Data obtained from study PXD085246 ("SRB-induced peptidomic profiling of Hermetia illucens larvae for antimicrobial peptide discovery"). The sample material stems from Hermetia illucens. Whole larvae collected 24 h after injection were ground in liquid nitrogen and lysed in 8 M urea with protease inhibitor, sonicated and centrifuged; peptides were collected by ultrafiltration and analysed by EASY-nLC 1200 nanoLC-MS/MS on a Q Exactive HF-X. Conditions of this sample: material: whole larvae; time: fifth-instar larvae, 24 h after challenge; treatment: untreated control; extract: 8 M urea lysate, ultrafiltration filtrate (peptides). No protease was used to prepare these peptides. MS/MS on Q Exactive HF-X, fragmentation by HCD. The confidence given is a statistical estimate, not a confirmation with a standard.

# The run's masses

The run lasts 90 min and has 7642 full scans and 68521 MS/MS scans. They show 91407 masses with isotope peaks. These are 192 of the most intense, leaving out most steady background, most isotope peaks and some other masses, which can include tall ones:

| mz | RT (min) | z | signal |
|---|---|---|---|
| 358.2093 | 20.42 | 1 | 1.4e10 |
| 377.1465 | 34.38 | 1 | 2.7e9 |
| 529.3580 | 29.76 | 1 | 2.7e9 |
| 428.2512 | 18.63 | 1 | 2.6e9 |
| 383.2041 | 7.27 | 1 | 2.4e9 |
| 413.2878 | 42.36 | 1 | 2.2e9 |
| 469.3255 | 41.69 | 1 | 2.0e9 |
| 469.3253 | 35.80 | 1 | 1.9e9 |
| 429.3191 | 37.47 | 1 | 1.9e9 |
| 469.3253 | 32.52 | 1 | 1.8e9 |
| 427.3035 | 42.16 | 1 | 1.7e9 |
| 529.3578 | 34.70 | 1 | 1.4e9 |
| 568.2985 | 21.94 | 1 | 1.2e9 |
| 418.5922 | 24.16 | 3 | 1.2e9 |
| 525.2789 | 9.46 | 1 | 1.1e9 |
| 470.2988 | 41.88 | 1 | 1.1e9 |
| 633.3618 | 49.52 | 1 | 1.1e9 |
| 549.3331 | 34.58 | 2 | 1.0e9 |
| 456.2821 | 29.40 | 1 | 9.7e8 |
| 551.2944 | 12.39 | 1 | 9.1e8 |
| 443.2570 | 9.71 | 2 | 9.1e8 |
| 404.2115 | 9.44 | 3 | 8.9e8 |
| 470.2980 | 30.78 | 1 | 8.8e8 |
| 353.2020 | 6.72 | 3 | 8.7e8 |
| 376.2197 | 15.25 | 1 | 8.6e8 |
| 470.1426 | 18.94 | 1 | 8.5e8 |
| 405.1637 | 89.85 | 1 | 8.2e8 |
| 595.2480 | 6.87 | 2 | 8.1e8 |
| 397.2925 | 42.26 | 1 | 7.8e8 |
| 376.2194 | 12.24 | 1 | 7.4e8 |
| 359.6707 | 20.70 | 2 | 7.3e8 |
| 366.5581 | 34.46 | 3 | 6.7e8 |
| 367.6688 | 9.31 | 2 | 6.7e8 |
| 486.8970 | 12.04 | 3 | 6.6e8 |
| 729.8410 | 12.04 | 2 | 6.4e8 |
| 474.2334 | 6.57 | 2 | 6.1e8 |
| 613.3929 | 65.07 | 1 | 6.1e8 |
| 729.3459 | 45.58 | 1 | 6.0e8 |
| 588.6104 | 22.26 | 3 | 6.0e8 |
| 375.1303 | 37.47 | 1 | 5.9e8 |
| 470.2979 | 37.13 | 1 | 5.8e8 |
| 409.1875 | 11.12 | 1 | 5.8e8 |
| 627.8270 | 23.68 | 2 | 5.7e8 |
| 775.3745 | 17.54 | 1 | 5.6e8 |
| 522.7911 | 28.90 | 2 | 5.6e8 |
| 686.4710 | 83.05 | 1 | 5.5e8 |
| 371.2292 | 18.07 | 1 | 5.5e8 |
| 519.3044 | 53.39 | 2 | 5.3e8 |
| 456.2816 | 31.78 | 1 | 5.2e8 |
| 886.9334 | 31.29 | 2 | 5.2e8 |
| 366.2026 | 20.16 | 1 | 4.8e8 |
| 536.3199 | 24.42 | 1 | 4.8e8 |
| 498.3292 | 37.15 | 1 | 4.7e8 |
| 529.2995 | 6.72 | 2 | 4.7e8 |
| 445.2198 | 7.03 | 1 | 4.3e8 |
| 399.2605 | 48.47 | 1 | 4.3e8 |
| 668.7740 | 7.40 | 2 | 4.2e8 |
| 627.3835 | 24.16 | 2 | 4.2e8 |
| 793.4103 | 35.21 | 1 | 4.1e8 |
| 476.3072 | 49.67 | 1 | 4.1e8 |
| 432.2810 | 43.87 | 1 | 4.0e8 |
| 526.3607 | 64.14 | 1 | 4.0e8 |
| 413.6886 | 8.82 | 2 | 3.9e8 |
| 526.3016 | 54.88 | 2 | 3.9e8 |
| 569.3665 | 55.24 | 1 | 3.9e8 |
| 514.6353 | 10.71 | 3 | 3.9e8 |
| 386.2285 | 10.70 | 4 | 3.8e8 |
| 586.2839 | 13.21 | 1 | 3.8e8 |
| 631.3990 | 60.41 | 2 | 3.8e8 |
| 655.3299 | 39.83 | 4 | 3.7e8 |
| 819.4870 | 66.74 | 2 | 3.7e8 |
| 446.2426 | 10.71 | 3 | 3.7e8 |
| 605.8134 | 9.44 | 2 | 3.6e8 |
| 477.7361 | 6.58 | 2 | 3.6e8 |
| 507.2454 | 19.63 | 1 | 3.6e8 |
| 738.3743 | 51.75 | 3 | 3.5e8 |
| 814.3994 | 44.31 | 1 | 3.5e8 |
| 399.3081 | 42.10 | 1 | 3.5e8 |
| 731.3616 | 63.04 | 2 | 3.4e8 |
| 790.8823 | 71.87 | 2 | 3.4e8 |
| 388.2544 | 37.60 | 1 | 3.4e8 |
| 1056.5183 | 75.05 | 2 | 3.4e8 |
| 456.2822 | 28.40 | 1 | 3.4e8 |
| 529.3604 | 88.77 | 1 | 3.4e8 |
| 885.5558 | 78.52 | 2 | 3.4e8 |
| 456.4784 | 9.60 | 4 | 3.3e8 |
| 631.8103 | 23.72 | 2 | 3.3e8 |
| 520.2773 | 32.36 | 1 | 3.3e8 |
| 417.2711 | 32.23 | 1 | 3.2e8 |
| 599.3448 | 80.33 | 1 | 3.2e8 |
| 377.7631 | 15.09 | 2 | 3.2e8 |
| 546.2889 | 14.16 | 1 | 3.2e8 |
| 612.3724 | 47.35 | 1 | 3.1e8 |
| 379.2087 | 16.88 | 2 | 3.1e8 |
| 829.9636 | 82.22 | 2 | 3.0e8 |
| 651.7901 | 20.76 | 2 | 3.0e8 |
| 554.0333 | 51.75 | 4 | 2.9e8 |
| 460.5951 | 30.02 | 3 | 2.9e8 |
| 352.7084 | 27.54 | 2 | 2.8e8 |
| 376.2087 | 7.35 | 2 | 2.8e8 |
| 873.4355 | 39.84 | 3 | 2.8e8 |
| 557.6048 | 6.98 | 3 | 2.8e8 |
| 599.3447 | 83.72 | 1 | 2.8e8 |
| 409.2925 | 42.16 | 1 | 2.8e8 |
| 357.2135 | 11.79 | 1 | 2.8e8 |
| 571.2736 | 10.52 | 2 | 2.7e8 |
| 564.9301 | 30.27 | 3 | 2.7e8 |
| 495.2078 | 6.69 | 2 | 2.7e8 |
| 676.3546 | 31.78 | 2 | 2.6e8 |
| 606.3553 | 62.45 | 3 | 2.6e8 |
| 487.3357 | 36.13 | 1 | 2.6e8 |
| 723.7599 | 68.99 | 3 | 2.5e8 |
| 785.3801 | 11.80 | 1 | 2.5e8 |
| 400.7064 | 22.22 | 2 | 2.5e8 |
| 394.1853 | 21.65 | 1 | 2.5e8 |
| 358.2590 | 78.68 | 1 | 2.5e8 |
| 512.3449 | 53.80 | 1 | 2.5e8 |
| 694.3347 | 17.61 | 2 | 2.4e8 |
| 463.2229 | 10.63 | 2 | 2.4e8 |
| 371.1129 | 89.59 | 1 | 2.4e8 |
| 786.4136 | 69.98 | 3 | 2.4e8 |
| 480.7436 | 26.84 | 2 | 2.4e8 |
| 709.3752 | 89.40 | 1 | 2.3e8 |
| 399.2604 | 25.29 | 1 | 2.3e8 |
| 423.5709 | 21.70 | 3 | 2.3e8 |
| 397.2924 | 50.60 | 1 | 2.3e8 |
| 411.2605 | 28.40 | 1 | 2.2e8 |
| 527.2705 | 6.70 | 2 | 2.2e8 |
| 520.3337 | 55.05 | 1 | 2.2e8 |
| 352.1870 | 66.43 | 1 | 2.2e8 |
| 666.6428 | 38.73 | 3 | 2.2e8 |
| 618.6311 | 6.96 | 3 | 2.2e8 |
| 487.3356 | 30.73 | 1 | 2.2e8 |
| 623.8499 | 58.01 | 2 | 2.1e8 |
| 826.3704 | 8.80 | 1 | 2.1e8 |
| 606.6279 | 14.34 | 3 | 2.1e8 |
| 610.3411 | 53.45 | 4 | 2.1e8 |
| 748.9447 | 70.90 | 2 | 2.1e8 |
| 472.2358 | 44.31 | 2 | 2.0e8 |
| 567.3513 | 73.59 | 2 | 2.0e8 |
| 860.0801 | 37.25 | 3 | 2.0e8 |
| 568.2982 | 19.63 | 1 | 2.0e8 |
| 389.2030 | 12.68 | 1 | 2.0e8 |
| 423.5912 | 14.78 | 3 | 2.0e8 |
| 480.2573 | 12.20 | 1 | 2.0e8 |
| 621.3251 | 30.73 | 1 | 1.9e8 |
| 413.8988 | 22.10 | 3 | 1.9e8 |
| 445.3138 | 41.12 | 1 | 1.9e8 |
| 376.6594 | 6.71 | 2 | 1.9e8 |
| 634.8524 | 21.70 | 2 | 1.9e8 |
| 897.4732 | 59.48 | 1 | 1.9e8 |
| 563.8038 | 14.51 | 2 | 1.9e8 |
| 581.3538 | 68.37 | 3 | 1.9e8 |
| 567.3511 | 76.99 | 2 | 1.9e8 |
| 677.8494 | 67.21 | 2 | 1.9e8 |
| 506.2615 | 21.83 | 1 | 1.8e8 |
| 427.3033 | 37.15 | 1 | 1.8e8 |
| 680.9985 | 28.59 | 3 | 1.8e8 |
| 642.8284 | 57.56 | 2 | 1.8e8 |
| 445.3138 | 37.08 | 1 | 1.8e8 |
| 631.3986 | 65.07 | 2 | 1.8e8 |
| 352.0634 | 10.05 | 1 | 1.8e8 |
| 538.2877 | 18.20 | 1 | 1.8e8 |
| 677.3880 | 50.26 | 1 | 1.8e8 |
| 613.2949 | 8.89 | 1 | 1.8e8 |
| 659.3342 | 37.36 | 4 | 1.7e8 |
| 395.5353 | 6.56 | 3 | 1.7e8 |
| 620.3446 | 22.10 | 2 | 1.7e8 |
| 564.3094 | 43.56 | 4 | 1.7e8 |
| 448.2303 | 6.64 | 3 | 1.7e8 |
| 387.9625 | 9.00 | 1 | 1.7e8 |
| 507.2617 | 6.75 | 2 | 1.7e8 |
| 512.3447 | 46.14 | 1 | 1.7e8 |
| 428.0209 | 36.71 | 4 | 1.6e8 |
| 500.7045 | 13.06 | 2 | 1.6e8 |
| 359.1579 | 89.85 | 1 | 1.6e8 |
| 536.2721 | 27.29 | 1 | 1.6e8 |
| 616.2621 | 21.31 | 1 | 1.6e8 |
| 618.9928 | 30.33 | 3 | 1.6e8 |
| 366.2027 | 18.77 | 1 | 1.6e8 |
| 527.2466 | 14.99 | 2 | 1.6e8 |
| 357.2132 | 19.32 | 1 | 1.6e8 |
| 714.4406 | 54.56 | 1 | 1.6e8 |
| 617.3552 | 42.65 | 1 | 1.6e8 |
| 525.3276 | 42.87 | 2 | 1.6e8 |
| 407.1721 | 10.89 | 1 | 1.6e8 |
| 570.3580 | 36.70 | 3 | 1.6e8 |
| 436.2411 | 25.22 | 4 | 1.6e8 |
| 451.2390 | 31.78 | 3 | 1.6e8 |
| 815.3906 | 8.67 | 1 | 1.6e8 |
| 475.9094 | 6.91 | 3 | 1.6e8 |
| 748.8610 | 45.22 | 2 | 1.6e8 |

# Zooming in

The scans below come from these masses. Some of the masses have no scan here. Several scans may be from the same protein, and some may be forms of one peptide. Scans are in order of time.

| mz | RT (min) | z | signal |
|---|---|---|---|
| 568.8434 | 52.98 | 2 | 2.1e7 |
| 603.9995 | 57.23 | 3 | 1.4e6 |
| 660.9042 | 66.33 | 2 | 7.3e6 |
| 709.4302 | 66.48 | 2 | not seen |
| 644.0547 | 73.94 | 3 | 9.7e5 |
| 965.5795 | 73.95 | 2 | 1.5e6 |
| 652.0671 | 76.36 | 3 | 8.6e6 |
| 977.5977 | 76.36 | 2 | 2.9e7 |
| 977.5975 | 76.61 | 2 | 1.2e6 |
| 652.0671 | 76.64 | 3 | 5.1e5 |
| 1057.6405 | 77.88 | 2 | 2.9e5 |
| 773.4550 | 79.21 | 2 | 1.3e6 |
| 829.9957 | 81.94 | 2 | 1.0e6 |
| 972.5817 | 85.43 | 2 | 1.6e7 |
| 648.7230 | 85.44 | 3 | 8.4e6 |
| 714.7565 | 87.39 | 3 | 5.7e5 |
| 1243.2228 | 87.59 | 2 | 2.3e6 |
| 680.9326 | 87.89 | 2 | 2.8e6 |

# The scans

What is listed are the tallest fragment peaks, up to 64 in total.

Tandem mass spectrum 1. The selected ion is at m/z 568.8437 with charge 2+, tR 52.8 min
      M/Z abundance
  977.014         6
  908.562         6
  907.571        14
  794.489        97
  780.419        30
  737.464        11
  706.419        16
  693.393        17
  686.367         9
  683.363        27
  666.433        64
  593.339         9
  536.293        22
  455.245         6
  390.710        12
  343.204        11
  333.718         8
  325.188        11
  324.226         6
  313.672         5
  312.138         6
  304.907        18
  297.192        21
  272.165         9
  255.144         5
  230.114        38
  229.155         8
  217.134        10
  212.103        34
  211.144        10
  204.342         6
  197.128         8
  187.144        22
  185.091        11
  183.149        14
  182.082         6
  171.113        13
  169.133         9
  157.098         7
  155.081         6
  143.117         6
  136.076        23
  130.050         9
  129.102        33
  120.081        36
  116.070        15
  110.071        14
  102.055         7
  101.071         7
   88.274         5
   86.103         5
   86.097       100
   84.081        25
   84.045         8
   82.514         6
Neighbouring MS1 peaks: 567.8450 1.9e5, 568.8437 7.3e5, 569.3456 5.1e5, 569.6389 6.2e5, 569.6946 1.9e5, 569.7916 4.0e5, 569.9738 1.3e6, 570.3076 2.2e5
Interpreted peaks: 86.097 immonium L/I; 101.071 a2; 143.117 IG-CO internal; 171.113 IG internal; 183.149 PL-CO internal; 211.144 PL internal; 212.103 b3-H2O; 230.114 b3; 255.144 y2-NH3; 325.188 b4-H2O; 333.718 y6^2+; 343.204 b4; 666.433 y6; 737.464 y7; 794.489 b9; 907.571 y9
Best hit: GATIGAPLLAPR
Confidence: 90%
Source protein: Uncharacterized protein (HERILL_LOCUS4002, A0A7R8YQ03)

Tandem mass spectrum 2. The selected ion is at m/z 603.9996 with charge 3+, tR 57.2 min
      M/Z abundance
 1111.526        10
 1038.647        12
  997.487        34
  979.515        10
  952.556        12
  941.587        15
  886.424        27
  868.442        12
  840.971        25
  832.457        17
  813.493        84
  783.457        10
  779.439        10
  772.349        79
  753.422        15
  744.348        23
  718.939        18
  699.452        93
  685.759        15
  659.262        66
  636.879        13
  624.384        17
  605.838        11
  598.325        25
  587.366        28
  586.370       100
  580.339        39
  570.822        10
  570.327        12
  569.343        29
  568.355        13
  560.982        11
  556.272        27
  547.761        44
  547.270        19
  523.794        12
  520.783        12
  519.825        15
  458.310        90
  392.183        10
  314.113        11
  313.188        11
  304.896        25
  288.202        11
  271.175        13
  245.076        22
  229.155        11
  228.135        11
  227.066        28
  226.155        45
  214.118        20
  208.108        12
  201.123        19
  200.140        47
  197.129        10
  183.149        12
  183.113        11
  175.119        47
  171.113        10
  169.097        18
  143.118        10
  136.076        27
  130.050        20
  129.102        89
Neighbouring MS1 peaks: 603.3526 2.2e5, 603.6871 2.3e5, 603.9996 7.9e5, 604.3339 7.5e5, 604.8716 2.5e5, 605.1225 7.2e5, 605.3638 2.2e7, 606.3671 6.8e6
Interpreted peaks: 130.050 b1; 143.118 GL-CO internal; 171.113 GL internal; 175.119 y1; 200.140 NL-CO internal; 226.155 PK internal; 227.066 b2-H2O; 228.135 NL internal; 245.076 b2; 271.175 y2-NH3; 288.202 y2; 458.310 y4; 519.825 y9^2+; 547.270 b9-H2O^2+; 547.761 b9-NH3^2+; 556.272 b9^2+; 560.982 y14^3+; 569.343 y5-NH3; 586.370 y5; 598.325 p-NH3^3+; 659.262 b5; 699.452 y6; 718.939 y12^2+; 744.348 a6; 772.349 b6; 783.457 y13^2+; 813.493 y7; 832.457 y14-NH3^2+; 840.971 y14^2+; 941.587 y8; 997.487 b8; 1038.647 y9; 1111.526 b9
Best hit: (+42.01)-SDEERLPKNLQGLLR
Confidence: 99%
Source protein: Nucleotide exchange factor Fes1 domain-containing protein (HERILL_LOCUS2891, A0A7R8UGQ0)

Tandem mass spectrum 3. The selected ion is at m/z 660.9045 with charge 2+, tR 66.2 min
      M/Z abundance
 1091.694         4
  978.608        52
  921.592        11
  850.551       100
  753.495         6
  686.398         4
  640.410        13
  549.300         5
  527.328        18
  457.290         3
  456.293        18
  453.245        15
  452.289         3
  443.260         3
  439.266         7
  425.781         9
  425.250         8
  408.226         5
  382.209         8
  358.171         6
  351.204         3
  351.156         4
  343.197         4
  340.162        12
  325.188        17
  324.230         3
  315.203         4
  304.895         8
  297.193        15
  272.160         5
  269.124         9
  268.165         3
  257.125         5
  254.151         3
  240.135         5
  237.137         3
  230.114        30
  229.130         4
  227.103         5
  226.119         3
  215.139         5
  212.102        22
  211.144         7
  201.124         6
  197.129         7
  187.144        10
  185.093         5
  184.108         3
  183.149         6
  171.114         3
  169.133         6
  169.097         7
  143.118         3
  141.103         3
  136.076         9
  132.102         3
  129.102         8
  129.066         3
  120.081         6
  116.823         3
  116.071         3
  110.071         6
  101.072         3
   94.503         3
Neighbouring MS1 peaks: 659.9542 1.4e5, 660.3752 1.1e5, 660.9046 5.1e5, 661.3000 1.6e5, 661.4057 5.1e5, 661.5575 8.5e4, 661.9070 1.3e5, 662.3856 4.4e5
Relative to scan 1, this peptide measures about 184.12 Da heavier. The peaks in common include that scan's b3 and b4. Moved by the same mass, divided by the ion's charge: that scan's y6 to 850.551 (y8 here), y6^2+ to 425.781 (y8^2+ here), y7 to 921.592 (y9 here), y9 to 1091.694 (y11 here).
Interpreted peaks: 101.072 a2; 129.066 b2; 141.103 AP-CO internal; 143.118 IG-CO internal; 169.097 AP internal; 171.114 IG internal; 183.149 PL-CO internal; 187.144 TI-CO internal; 197.129 TI-H2O internal; 211.144 PL internal; 212.102 b3-H2O; 215.139 TI internal; 226.119 GAP internal; 230.114 b3; 254.151 TIG-H2O internal; 272.160 TIG internal; 315.203 a4; 324.230 PLL internal; 325.188 b4-H2O; 343.197 b4; 382.209 b5-H2O; 425.781 y8^2+; 439.266 y4-NH3; 453.245 b6-H2O; 456.293 y4; 527.328 y5; 640.410 y6; 753.495 y7; 850.551 y8; 921.592 y9; 978.608 y10; 1091.694 y11
Best hit: GATIGAPLLAPRLA
Confidence: 99%
Source protein: Uncharacterized protein (HERILL_LOCUS4002, A0A7R8YQ03)

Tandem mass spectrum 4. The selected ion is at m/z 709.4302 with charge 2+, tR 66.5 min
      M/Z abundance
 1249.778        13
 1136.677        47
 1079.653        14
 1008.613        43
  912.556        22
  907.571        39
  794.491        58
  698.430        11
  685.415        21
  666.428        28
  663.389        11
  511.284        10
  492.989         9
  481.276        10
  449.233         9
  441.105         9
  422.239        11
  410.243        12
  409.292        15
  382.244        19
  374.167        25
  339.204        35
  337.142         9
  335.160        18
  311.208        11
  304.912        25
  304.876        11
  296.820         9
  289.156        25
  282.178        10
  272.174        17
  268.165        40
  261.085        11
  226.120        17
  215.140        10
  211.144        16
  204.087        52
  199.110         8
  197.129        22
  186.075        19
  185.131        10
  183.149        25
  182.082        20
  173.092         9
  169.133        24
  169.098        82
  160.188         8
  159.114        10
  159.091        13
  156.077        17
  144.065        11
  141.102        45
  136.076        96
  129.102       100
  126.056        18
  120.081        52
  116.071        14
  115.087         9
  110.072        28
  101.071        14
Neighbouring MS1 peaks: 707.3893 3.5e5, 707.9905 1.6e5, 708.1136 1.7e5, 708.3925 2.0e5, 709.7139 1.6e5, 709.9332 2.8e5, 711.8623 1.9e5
Compared with scan 1, this peptide measures about 281.17 Da heavier. The peaks in common include scan 1's y6 and y9. Shifted by that mass: scan 1's b3 to 511.284 (b6 here).
Interpreted peaks: 141.102 a2; 169.098 b2; 226.120 GAP internal; 268.165 PLG internal; 272.174 y2; 282.178 b3; 311.208 a4; 339.204 b4; 382.244 a5; 410.243 b5; 511.284 b6; 663.389 b8-H2O; 666.428 y6; 794.491 y8; 907.571 y9; 1008.613 y10; 1079.653 y11; 1136.677 y12; 1249.778 y13
Best hit: APLGATIGAPLLAPR
Confidence: 99%
Source protein: Uncharacterized protein (HERILL_LOCUS4002, A0A7R8YQ03)

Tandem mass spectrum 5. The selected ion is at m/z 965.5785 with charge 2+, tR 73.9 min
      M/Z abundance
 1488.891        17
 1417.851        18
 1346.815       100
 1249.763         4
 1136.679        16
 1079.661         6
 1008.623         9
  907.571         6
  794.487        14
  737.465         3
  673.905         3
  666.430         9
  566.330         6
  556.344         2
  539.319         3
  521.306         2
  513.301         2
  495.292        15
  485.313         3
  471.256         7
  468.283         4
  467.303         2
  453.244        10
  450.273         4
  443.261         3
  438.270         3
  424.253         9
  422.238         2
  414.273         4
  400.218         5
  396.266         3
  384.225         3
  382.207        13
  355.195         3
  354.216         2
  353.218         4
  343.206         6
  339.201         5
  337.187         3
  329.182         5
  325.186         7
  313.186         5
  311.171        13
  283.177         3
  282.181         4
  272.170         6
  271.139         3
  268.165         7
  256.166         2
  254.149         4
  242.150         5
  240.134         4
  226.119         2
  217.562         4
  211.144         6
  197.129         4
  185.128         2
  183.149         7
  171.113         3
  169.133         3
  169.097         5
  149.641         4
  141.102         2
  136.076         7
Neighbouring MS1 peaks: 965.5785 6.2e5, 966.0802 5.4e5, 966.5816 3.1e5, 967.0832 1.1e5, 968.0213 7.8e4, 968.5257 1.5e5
Compared with scan 4, the neutral mass is about 512.30 Da heavier. The peaks in common include scan 4's y2, y6, y9, y10, y11 and y13. Shifted by that mass: that scan's b3 to 794.487 (b9 here).
Interpreted peaks: 141.102 AP-CO internal; 169.097 AP internal; 171.113 b2; 183.149 PL-CO internal; 185.128 IA internal; 211.144 PL internal; 226.119 GAP internal; 240.134 AAP internal; 242.150 b3; 256.166 IAA internal; 268.165 PLG internal; 272.170 y2; 282.181 APL internal; 311.171 b4-H2O; 329.182 b4; 339.201 APLG internal; 343.206 y3; 353.218 IAAP internal; 424.253 b5-H2O; 495.292 b6-H2O; 513.301 b6; 566.330 b7-H2O; 666.430 y6; 673.905 y14^2+; 737.465 y7; 794.487 b9; 907.571 y9; 1008.623 y10; 1079.661 y11; 1136.679 b13; 1249.763 y13; 1346.815 y14; 1417.851 y15; 1488.891 y16
Best hit: LGASIAAPLGATIGAPLLAPR
Confidence: 99%
Source protein: Uncharacterized protein (HERILL_LOCUS4002, A0A7R8YQ03)

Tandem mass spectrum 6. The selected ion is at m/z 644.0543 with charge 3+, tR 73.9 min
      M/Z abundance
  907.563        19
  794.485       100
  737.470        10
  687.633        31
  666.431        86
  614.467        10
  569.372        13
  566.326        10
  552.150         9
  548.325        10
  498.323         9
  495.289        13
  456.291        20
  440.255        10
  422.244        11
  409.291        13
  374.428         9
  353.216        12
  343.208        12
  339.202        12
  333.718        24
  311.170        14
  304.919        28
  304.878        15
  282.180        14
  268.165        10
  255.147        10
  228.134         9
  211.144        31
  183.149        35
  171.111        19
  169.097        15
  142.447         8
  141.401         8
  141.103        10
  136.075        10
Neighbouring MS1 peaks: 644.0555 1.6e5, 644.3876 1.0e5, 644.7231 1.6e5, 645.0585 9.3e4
Same neutral mass as scan 5, at another charge and at about the same time. Recurring here: that scan's b2, b9, y3, y6, y7 and y9.
Interpreted peaks: 141.103 AP-CO internal; 169.097 AP internal; 171.111 b2; 183.149 PL-CO internal; 211.144 PL internal; 255.147 y2-NH3; 268.165 PLG internal; 282.180 APL internal; 311.170 b4-H2O; 333.718 y6^2+; 339.202 APLG internal; 343.208 y3; 353.216 IAAP internal; 456.291 y4; 495.289 b6-H2O; 566.326 b7-H2O; 569.372 y5; 666.431 y6; 737.470 y7; 794.485 b9; 907.563 y9
Best hit: LGASIAAPLGATIGAPLLAPR
Confidence: 90%
Source protein: Uncharacterized protein (HERILL_LOCUS4002, A0A7R8YQ03)

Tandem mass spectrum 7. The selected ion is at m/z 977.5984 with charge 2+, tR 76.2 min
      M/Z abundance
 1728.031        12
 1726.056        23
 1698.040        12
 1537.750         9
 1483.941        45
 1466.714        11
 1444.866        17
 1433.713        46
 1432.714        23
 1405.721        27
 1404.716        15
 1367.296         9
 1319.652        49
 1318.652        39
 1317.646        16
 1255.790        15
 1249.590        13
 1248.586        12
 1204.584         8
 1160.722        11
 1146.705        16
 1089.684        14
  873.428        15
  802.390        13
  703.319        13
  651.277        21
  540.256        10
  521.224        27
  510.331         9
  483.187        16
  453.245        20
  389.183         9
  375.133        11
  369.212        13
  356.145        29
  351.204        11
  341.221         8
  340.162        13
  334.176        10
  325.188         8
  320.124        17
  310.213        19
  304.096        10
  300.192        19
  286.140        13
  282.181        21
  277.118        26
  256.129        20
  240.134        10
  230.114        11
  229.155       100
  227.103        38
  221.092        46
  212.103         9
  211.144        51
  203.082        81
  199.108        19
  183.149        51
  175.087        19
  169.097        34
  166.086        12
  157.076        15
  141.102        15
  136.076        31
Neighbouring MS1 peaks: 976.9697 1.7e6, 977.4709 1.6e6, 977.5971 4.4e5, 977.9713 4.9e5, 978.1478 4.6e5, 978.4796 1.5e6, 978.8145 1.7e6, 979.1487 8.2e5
Compared with scan 3, the neutral mass is about 633.39 Da heavier. The peaks in common include scan 3's b3. Moved by the same mass: scan 3's y4 to 1089.684 (y11 here), y5 to 1160.722 (y12 here), y8 to 1483.941 (y15 here).
Interpreted peaks: 211.144 y2-H2O; 212.103 b3-H2O; 229.155 y2; 230.114 b3; 240.134 AAP internal; 282.181 y3-H2O; 300.192 y3; 325.188 b4-H2O; 453.245 b6-H2O; 510.331 y5; 1089.684 y11; 1160.722 y12; 1444.866 b16; 1483.941 y15; 1698.040 a19; 1726.056 b19
Best hit: GATIGAPLLAPRLAAAPIAPL
Confidence: 90%
Source protein: Uncharacterized protein (HERILL_LOCUS4002, A0A7R8YQ03)

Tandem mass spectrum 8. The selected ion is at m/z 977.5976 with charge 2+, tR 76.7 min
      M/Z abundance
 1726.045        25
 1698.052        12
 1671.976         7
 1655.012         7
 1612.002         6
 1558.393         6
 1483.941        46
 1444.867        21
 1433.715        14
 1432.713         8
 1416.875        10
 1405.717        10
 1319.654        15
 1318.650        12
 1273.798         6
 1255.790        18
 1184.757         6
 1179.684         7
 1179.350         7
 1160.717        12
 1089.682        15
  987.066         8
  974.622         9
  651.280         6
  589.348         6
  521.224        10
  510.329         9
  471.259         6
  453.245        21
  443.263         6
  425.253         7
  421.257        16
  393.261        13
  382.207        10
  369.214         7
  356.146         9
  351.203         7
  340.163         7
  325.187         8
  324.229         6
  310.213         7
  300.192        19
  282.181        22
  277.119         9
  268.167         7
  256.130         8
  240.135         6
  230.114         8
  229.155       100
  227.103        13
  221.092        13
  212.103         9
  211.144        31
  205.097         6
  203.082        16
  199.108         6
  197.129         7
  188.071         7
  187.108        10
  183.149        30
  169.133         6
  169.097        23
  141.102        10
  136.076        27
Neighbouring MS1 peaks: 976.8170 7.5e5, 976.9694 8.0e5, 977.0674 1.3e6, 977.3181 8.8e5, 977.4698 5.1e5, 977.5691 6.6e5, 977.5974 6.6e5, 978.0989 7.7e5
The same precursor as scan 7. Shared peaks include that scan's b16, b19, y2, y3, y5, y11, y12 and y15.
Interpreted peaks: 211.144 y2-H2O; 212.103 b3-H2O; 229.155 y2; 230.114 b3; 240.135 AAP internal; 282.181 y3-H2O; 300.192 y3; 324.229 PLL internal; 325.187 b4-H2O; 382.207 b5-H2O; 443.263 a6; 453.245 b6-H2O; 471.259 b6; 510.329 y5; 1089.682 y11; 1160.717 y12; 1273.798 y13; 1416.875 a16; 1444.867 b16; 1483.941 y15; 1612.002 y17; 1655.012 b18; 1698.052 a19; 1726.045 b19
Best hit: GATIGAPLLAPRLAAAPIAPL
Confidence: 90%
Source protein: Uncharacterized protein (HERILL_LOCUS4002, A0A7R8YQ03)

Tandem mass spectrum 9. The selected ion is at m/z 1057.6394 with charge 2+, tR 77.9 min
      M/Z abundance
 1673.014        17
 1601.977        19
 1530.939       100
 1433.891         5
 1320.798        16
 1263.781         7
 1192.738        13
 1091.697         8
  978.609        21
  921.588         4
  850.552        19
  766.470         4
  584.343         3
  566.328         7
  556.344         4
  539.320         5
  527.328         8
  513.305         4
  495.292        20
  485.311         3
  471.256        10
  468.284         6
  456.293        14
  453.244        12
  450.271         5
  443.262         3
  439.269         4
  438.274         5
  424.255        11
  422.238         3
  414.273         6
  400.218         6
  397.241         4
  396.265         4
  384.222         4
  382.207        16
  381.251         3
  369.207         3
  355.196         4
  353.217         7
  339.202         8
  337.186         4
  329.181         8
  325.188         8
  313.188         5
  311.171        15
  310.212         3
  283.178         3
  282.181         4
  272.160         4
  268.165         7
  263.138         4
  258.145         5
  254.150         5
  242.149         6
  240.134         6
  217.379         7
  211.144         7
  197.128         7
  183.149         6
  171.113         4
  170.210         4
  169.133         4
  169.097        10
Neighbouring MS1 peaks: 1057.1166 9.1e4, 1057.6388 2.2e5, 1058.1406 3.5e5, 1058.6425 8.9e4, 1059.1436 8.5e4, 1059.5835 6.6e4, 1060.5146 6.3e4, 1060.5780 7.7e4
Compared with scan 5, this peptide measures about 184.12 Da heavier. The peaks in common include scan 5's b2, b3, b4 and b6. Moved by the same mass: that scan's y2 to 456.293 (y4 here), y3 to 527.328 (y5 here), y6 to 850.552 (y8 here), y7 to 921.588 (y9 here), y9 to 1091.697 (y11 here).
Interpreted peaks: 169.097 AP internal; 171.113 b2; 183.149 PL-CO internal; 211.144 PL internal; 240.134 AAP internal; 242.149 b3; 254.150 ASI-H2O internal; 268.165 PLG internal; 272.160 ASI internal; 282.181 APL internal; 311.171 b4-H2O; 329.181 b4; 339.202 APLG internal; 353.217 IAAP internal; 424.255 b5-H2O; 439.269 y4-NH3; 456.293 y4; 485.311 a6; 495.292 b6-H2O; 513.305 b6; 527.328 y5; 556.344 a7; 566.328 b7-H2O; 584.343 b7; 850.552 y8; 921.588 y9; 978.609 y10; 1091.697 y11; 1192.738 y12; 1263.781 y13; 1320.798 y14; 1433.891 y15; 1530.939 y16; 1601.977 y17; 1673.014 y18
Best hit: LGASIAAPLGATIGAPLLAPRLA
Confidence: 99%
Source protein: Uncharacterized protein (HERILL_LOCUS4002, A0A7R8YQ03)

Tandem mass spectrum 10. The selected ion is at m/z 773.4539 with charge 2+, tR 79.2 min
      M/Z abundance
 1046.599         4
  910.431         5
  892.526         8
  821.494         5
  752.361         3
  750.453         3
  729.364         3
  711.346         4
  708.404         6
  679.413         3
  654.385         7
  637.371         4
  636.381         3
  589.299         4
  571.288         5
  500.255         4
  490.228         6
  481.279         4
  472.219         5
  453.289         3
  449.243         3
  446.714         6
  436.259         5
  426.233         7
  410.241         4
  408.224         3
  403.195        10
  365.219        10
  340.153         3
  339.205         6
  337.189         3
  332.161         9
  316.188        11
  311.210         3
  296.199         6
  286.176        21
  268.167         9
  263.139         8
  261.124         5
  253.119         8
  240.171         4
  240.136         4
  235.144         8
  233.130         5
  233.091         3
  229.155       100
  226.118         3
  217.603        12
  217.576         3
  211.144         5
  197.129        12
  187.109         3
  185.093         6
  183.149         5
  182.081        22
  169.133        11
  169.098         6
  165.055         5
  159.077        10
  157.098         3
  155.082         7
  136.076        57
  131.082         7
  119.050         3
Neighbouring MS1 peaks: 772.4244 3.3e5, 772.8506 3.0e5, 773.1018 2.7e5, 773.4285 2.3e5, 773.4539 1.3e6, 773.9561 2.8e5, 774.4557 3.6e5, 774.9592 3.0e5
Interpreted peaks: 211.144 y2-H2O; 226.118 AGP internal; 229.155 y2; 268.167 PGI internal; 316.188 y3; 339.205 GPAL internal; 426.233 PGIAS internal; 481.279 b6; 636.381 y7-H2O; 654.385 y7; 708.404 b9; 821.494 b10; 892.526 b11; 1046.599 b13
Best hit: AAGPALGGILAPGIASPL
Confidence: 90%
Source protein: Uncharacterized protein (HERILL_LOCUS4002, A0A7R8YQ03)

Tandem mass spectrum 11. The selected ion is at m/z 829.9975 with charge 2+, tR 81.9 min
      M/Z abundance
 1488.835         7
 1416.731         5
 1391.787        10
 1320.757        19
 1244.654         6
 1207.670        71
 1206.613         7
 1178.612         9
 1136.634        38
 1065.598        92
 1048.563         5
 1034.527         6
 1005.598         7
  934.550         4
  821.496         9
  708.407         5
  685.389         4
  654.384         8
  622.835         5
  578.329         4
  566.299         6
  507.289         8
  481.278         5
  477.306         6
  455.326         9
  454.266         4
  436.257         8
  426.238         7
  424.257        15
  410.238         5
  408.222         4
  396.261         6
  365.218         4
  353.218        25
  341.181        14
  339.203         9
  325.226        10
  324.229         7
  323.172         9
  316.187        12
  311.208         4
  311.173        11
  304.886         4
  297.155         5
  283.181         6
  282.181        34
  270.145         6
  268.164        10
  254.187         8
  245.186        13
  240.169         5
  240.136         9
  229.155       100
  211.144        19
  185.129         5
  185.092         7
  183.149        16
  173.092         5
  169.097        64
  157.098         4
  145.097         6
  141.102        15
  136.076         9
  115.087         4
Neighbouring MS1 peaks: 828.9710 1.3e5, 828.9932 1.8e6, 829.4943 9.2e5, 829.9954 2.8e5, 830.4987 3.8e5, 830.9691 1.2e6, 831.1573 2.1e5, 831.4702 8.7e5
Relative to scan 10, this peptide measures about 113.09 Da heavier. The peaks in common include that scan's y2, y3 and y7. Shifted by that mass: that scan's b9 to 821.496 (b10 here).
Interpreted peaks: 185.129 b2; 211.144 y2-H2O; 229.155 y2; 316.187 y3; 410.238 b5; 481.278 b6; 654.384 y7; 708.407 b9; 821.496 b10
Best hit: LAAGPALGGILAPGIASPL
Confidence: 90%
Source protein: Uncharacterized protein (HERILL_LOCUS4002, A0A7R8YQ03)

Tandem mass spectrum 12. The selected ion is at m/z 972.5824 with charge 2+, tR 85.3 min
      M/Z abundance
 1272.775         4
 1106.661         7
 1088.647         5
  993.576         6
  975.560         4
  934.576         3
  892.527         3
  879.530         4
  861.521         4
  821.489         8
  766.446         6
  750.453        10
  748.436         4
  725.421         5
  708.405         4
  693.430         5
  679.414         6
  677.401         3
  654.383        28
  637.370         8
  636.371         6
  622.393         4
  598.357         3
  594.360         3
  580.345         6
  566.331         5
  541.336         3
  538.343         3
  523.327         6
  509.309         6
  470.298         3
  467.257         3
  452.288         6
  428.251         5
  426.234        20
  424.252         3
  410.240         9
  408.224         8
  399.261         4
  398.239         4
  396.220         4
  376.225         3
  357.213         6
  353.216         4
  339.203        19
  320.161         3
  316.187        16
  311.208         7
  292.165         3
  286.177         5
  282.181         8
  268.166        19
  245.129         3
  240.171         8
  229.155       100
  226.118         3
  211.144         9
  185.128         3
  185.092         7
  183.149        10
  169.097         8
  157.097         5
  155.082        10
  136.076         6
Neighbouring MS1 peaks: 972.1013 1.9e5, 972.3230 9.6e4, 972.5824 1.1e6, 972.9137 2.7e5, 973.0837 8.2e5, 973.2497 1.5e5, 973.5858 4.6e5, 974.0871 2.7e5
Relative to scan 11, this peptide measures about 285.17 Da heavier. The peaks in common include that scan's b2, y2, y3 and y7. Moved by the same mass: scan 11's b6 to 766.446 (b9 here), b9 to 993.576 (b12 here), b10 to 1106.661 (b13 here).
Interpreted peaks: 155.082 GP internal; 157.097 SP-CO internal; 169.097 PA internal; 185.092 SP internal; 185.128 b2; 211.144 y2-H2O; 226.118 AGP internal; 229.155 y2; 268.166 b3-H2O; 282.181 PAL internal; 286.177 b3; 316.187 y3; 339.203 GPAL internal; 357.213 ATLA internal; 399.261 b4; 426.234 PGIAS internal; 452.288 b5-H2O; 470.298 b5; 509.309 PALGGI internal; 523.327 b6-H2O; 541.336 b6; 580.345 b7-H2O; 598.357 b7; 636.371 y7-H2O; 654.383 y7; 677.401 b8-H2O; 725.421 y8; 748.436 b9-H2O; 766.446 b9; 861.521 b10-H2O; 879.530 b10; 975.560 b12-H2O; 993.576 b12; 1088.647 b13-H2O; 1106.661 b13; 1272.775 b15-H2O
Best hit: IATLAAGPALGGILAPGIASPL
Confidence: 99%
Source protein: Uncharacterized protein (HERILL_LOCUS4002, A0A7R8YQ03)

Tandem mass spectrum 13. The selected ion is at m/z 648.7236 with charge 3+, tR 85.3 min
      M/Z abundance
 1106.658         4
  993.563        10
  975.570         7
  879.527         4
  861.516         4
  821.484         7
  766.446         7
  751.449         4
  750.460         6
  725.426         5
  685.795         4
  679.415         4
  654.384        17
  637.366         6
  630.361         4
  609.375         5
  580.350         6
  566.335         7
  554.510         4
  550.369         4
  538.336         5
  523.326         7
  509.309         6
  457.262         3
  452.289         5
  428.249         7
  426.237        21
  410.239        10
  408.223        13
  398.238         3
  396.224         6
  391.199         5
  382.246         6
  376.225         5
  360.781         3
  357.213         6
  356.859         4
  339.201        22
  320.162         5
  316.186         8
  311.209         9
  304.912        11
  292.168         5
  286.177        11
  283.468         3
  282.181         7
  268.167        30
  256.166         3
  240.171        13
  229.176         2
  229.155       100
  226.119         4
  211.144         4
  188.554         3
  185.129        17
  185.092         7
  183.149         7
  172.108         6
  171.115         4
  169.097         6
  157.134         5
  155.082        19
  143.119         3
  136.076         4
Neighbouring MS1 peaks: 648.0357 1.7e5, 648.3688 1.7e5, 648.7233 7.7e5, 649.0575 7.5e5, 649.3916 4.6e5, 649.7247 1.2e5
Same neutral mass as scan 12, at another charge and at about the same time. Recurring here: that scan's b9, b10, b12, b13, y2, y3, y7 and y8.
Interpreted peaks: 143.119 LG-CO internal; 155.082 GP internal; 157.134 a2; 169.097 PA internal; 171.115 LG internal; 185.092 SP internal; 185.129 b2; 211.144 y2-H2O; 226.119 AGP internal; 229.155 y2; 256.166 LAA internal; 268.167 b3-H2O; 282.181 PAL internal; 286.177 b3; 316.186 y3; 339.201 GPAL internal; 357.213 ATLA internal; 396.224 PALGG internal; 426.237 PGIAS internal; 452.289 b5-H2O; 509.309 PALGGI internal; 523.326 b6-H2O; 580.350 b7-H2O; 654.384 y7; 725.426 y8; 766.446 b9; 861.516 b10-H2O; 879.527 b10; 975.570 b12-H2O; 993.563 b12; 1106.658 b13
Best hit: IATLAAGPALGGILAPGIASPL
Confidence: 85%
Source protein: Uncharacterized protein (HERILL_LOCUS4002, A0A7R8YQ03)

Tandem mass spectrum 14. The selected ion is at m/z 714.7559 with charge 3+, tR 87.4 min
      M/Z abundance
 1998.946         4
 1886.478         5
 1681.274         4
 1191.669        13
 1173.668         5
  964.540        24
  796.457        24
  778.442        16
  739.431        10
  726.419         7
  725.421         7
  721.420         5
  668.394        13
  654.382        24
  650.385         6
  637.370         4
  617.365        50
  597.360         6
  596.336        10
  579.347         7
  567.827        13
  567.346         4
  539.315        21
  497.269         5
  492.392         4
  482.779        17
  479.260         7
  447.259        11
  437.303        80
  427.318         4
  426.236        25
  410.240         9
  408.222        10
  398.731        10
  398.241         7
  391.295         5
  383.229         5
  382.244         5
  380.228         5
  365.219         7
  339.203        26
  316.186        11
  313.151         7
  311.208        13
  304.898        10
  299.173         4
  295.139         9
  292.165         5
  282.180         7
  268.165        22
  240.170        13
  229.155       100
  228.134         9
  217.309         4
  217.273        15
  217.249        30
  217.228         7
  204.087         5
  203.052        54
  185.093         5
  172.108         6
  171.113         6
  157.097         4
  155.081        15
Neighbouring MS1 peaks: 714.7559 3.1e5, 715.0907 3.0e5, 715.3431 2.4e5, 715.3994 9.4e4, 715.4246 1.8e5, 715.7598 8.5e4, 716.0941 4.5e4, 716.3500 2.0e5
Against scan 12, the neutral mass is about 198.10 Da heavier. The peaks in common include that scan's y2, y3, y7 and y8. Moved by the same mass: scan 12's b2 to 383.229 (b4 here), b4 to 597.360 (b6 here), b5 to 668.394 (b7 here), b6 to 739.431 (b8 here), b7 to 796.457 (b9 here).
Interpreted peaks: 171.113 a2; 228.134 LGG internal; 229.155 y2; 268.165 PGI internal; 282.180 PIA internal; 299.173 ALGG internal; 316.186 y3; 339.203 GPAL internal; 365.219 b4-H2O; 383.229 b4; 426.236 PGIAS internal; 539.315 y6-H2O; 567.346 PIATLA internal; 579.347 b6-H2O; 597.360 b6; 650.385 b7-H2O; 654.382 y7; 668.394 b7; 721.420 b8-H2O; 725.421 y8; 739.431 b8; 778.442 b9-H2O; 796.457 b9; 964.540 b11; 1173.668 b14-H2O; 1191.669 b14
Best hit: TPIATLAAGPALGGILAPGIASPL
Confidence: 90%
Source protein: Uncharacterized protein (HERILL_LOCUS4002, A0A7R8YQ03)

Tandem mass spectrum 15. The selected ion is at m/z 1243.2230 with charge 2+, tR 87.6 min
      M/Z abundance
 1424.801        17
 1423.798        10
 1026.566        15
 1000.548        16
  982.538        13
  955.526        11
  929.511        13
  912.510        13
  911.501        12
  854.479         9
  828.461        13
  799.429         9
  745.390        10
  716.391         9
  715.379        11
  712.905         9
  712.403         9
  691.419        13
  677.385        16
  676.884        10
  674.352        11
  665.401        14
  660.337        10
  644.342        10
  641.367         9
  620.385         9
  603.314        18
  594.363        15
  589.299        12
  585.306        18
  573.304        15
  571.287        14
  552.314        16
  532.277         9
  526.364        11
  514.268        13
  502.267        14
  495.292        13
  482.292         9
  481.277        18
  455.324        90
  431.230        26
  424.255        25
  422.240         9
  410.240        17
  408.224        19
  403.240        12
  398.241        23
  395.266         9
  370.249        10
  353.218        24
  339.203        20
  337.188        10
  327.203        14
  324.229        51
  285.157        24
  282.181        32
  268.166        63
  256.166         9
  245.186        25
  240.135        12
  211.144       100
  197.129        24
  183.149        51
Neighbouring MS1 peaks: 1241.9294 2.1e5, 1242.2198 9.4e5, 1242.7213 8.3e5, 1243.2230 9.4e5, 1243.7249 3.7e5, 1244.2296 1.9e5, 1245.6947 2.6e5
Interpreted peaks: no assignments
Best hit: no confident match

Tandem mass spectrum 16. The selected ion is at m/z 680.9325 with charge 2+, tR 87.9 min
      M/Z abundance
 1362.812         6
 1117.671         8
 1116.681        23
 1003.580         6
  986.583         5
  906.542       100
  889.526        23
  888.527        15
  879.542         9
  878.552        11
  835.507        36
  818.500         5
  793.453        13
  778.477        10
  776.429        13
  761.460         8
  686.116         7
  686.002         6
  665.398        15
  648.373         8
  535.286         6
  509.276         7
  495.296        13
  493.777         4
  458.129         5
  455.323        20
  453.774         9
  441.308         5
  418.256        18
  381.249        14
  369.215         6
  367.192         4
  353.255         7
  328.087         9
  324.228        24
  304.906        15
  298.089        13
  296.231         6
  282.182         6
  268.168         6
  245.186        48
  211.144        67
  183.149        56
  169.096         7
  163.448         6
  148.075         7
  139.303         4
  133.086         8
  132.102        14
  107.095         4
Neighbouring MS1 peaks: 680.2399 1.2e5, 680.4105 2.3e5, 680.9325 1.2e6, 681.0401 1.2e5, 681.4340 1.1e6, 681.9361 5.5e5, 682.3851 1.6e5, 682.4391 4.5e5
Interpreted peaks: 132.102 y1; 169.096 AP internal; 183.149 a2; 211.144 b2; 245.186 y2; 268.168 PLG internal; 282.182 APL internal; 296.231 a3; 324.228 b3; 353.255 a4; 381.249 b4; 455.323 y4; 495.296 PLGLN internal; 648.373 b7-NH3; 665.398 b7; 761.460 b8-NH3; 778.477 b8; 835.507 b9; 888.527 b10-H2O; 906.542 b10; 1116.681 b12
Best hit: LPLGLNGLGAPLLL
Confidence: 90%
Alternative assignments: LPLGLNGLGAPILL (5%)
Source protein: Uncharacterized protein (HERILL_LOCUS4002, A0A7R8YQ03)

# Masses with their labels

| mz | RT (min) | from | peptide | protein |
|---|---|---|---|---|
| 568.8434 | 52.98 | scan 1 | GATIGAPLLAPR | Uncharacterized protein (A0A7R8YQ03) |
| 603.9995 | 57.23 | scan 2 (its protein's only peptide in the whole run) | (+42.01)-SDEERLPKNLQGLLR | Nucleotide exchange factor Fes1 domain-containing protein (A0A7R8UGQ0) (rests on one peptide) |
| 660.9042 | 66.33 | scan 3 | GATIGAPLLAPRLA | Uncharacterized protein (A0A7R8YQ03) |
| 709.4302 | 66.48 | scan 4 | APLGATIGAPLLAPR | Uncharacterized protein (A0A7R8YQ03) |
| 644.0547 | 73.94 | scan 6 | LGASIAAPLGATIGAPLLAPR | Uncharacterized protein (A0A7R8YQ03) |
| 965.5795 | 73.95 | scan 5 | LGASIAAPLGATIGAPLLAPR | Uncharacterized protein (A0A7R8YQ03) |
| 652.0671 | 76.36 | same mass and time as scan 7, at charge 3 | GATIGAPLLAPRLAAAPIAPL | Uncharacterized protein (A0A7R8YQ03) |
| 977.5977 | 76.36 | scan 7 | GATIGAPLLAPRLAAAPIAPL | Uncharacterized protein (A0A7R8YQ03) |
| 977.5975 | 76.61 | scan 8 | GATIGAPLLAPRLAAAPIAPL | Uncharacterized protein (A0A7R8YQ03) |
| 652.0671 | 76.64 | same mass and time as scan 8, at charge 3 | GATIGAPLLAPRLAAAPIAPL | Uncharacterized protein (A0A7R8YQ03) |
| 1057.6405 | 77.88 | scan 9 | LGASIAAPLGATIGAPLLAPRLA | Uncharacterized protein (A0A7R8YQ03) |
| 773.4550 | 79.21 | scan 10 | AAGPALGGILAPGIASPL | Uncharacterized protein (A0A7R8YQ03) |
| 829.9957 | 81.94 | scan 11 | LAAGPALGGILAPGIASPL | Uncharacterized protein (A0A7R8YQ03) |
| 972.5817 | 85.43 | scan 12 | IATLAAGPALGGILAPGIASPL | Uncharacterized protein (A0A7R8YQ03) |
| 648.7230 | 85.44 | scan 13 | IATLAAGPALGGILAPGIASPL | Uncharacterized protein (A0A7R8YQ03) |
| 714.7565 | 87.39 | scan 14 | TPIATLAAGPALGGILAPGIASPL | Uncharacterized protein (A0A7R8YQ03) |
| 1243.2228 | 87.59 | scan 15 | unknown | - |
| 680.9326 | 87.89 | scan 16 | LPLGLNGLGAPLLL | Uncharacterized protein (A0A7R8YQ03) |

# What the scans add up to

- Scans 1, 3, 4, 5, 6, 7, 8, 9, 10, 11, 12, 13, 14 and 16: 11 peptides of Uncharacterized protein (HERILL_LOCUS4002, A0A7R8YQ03). These scans cover residues 17-70 and 97-110 of its 114 residues.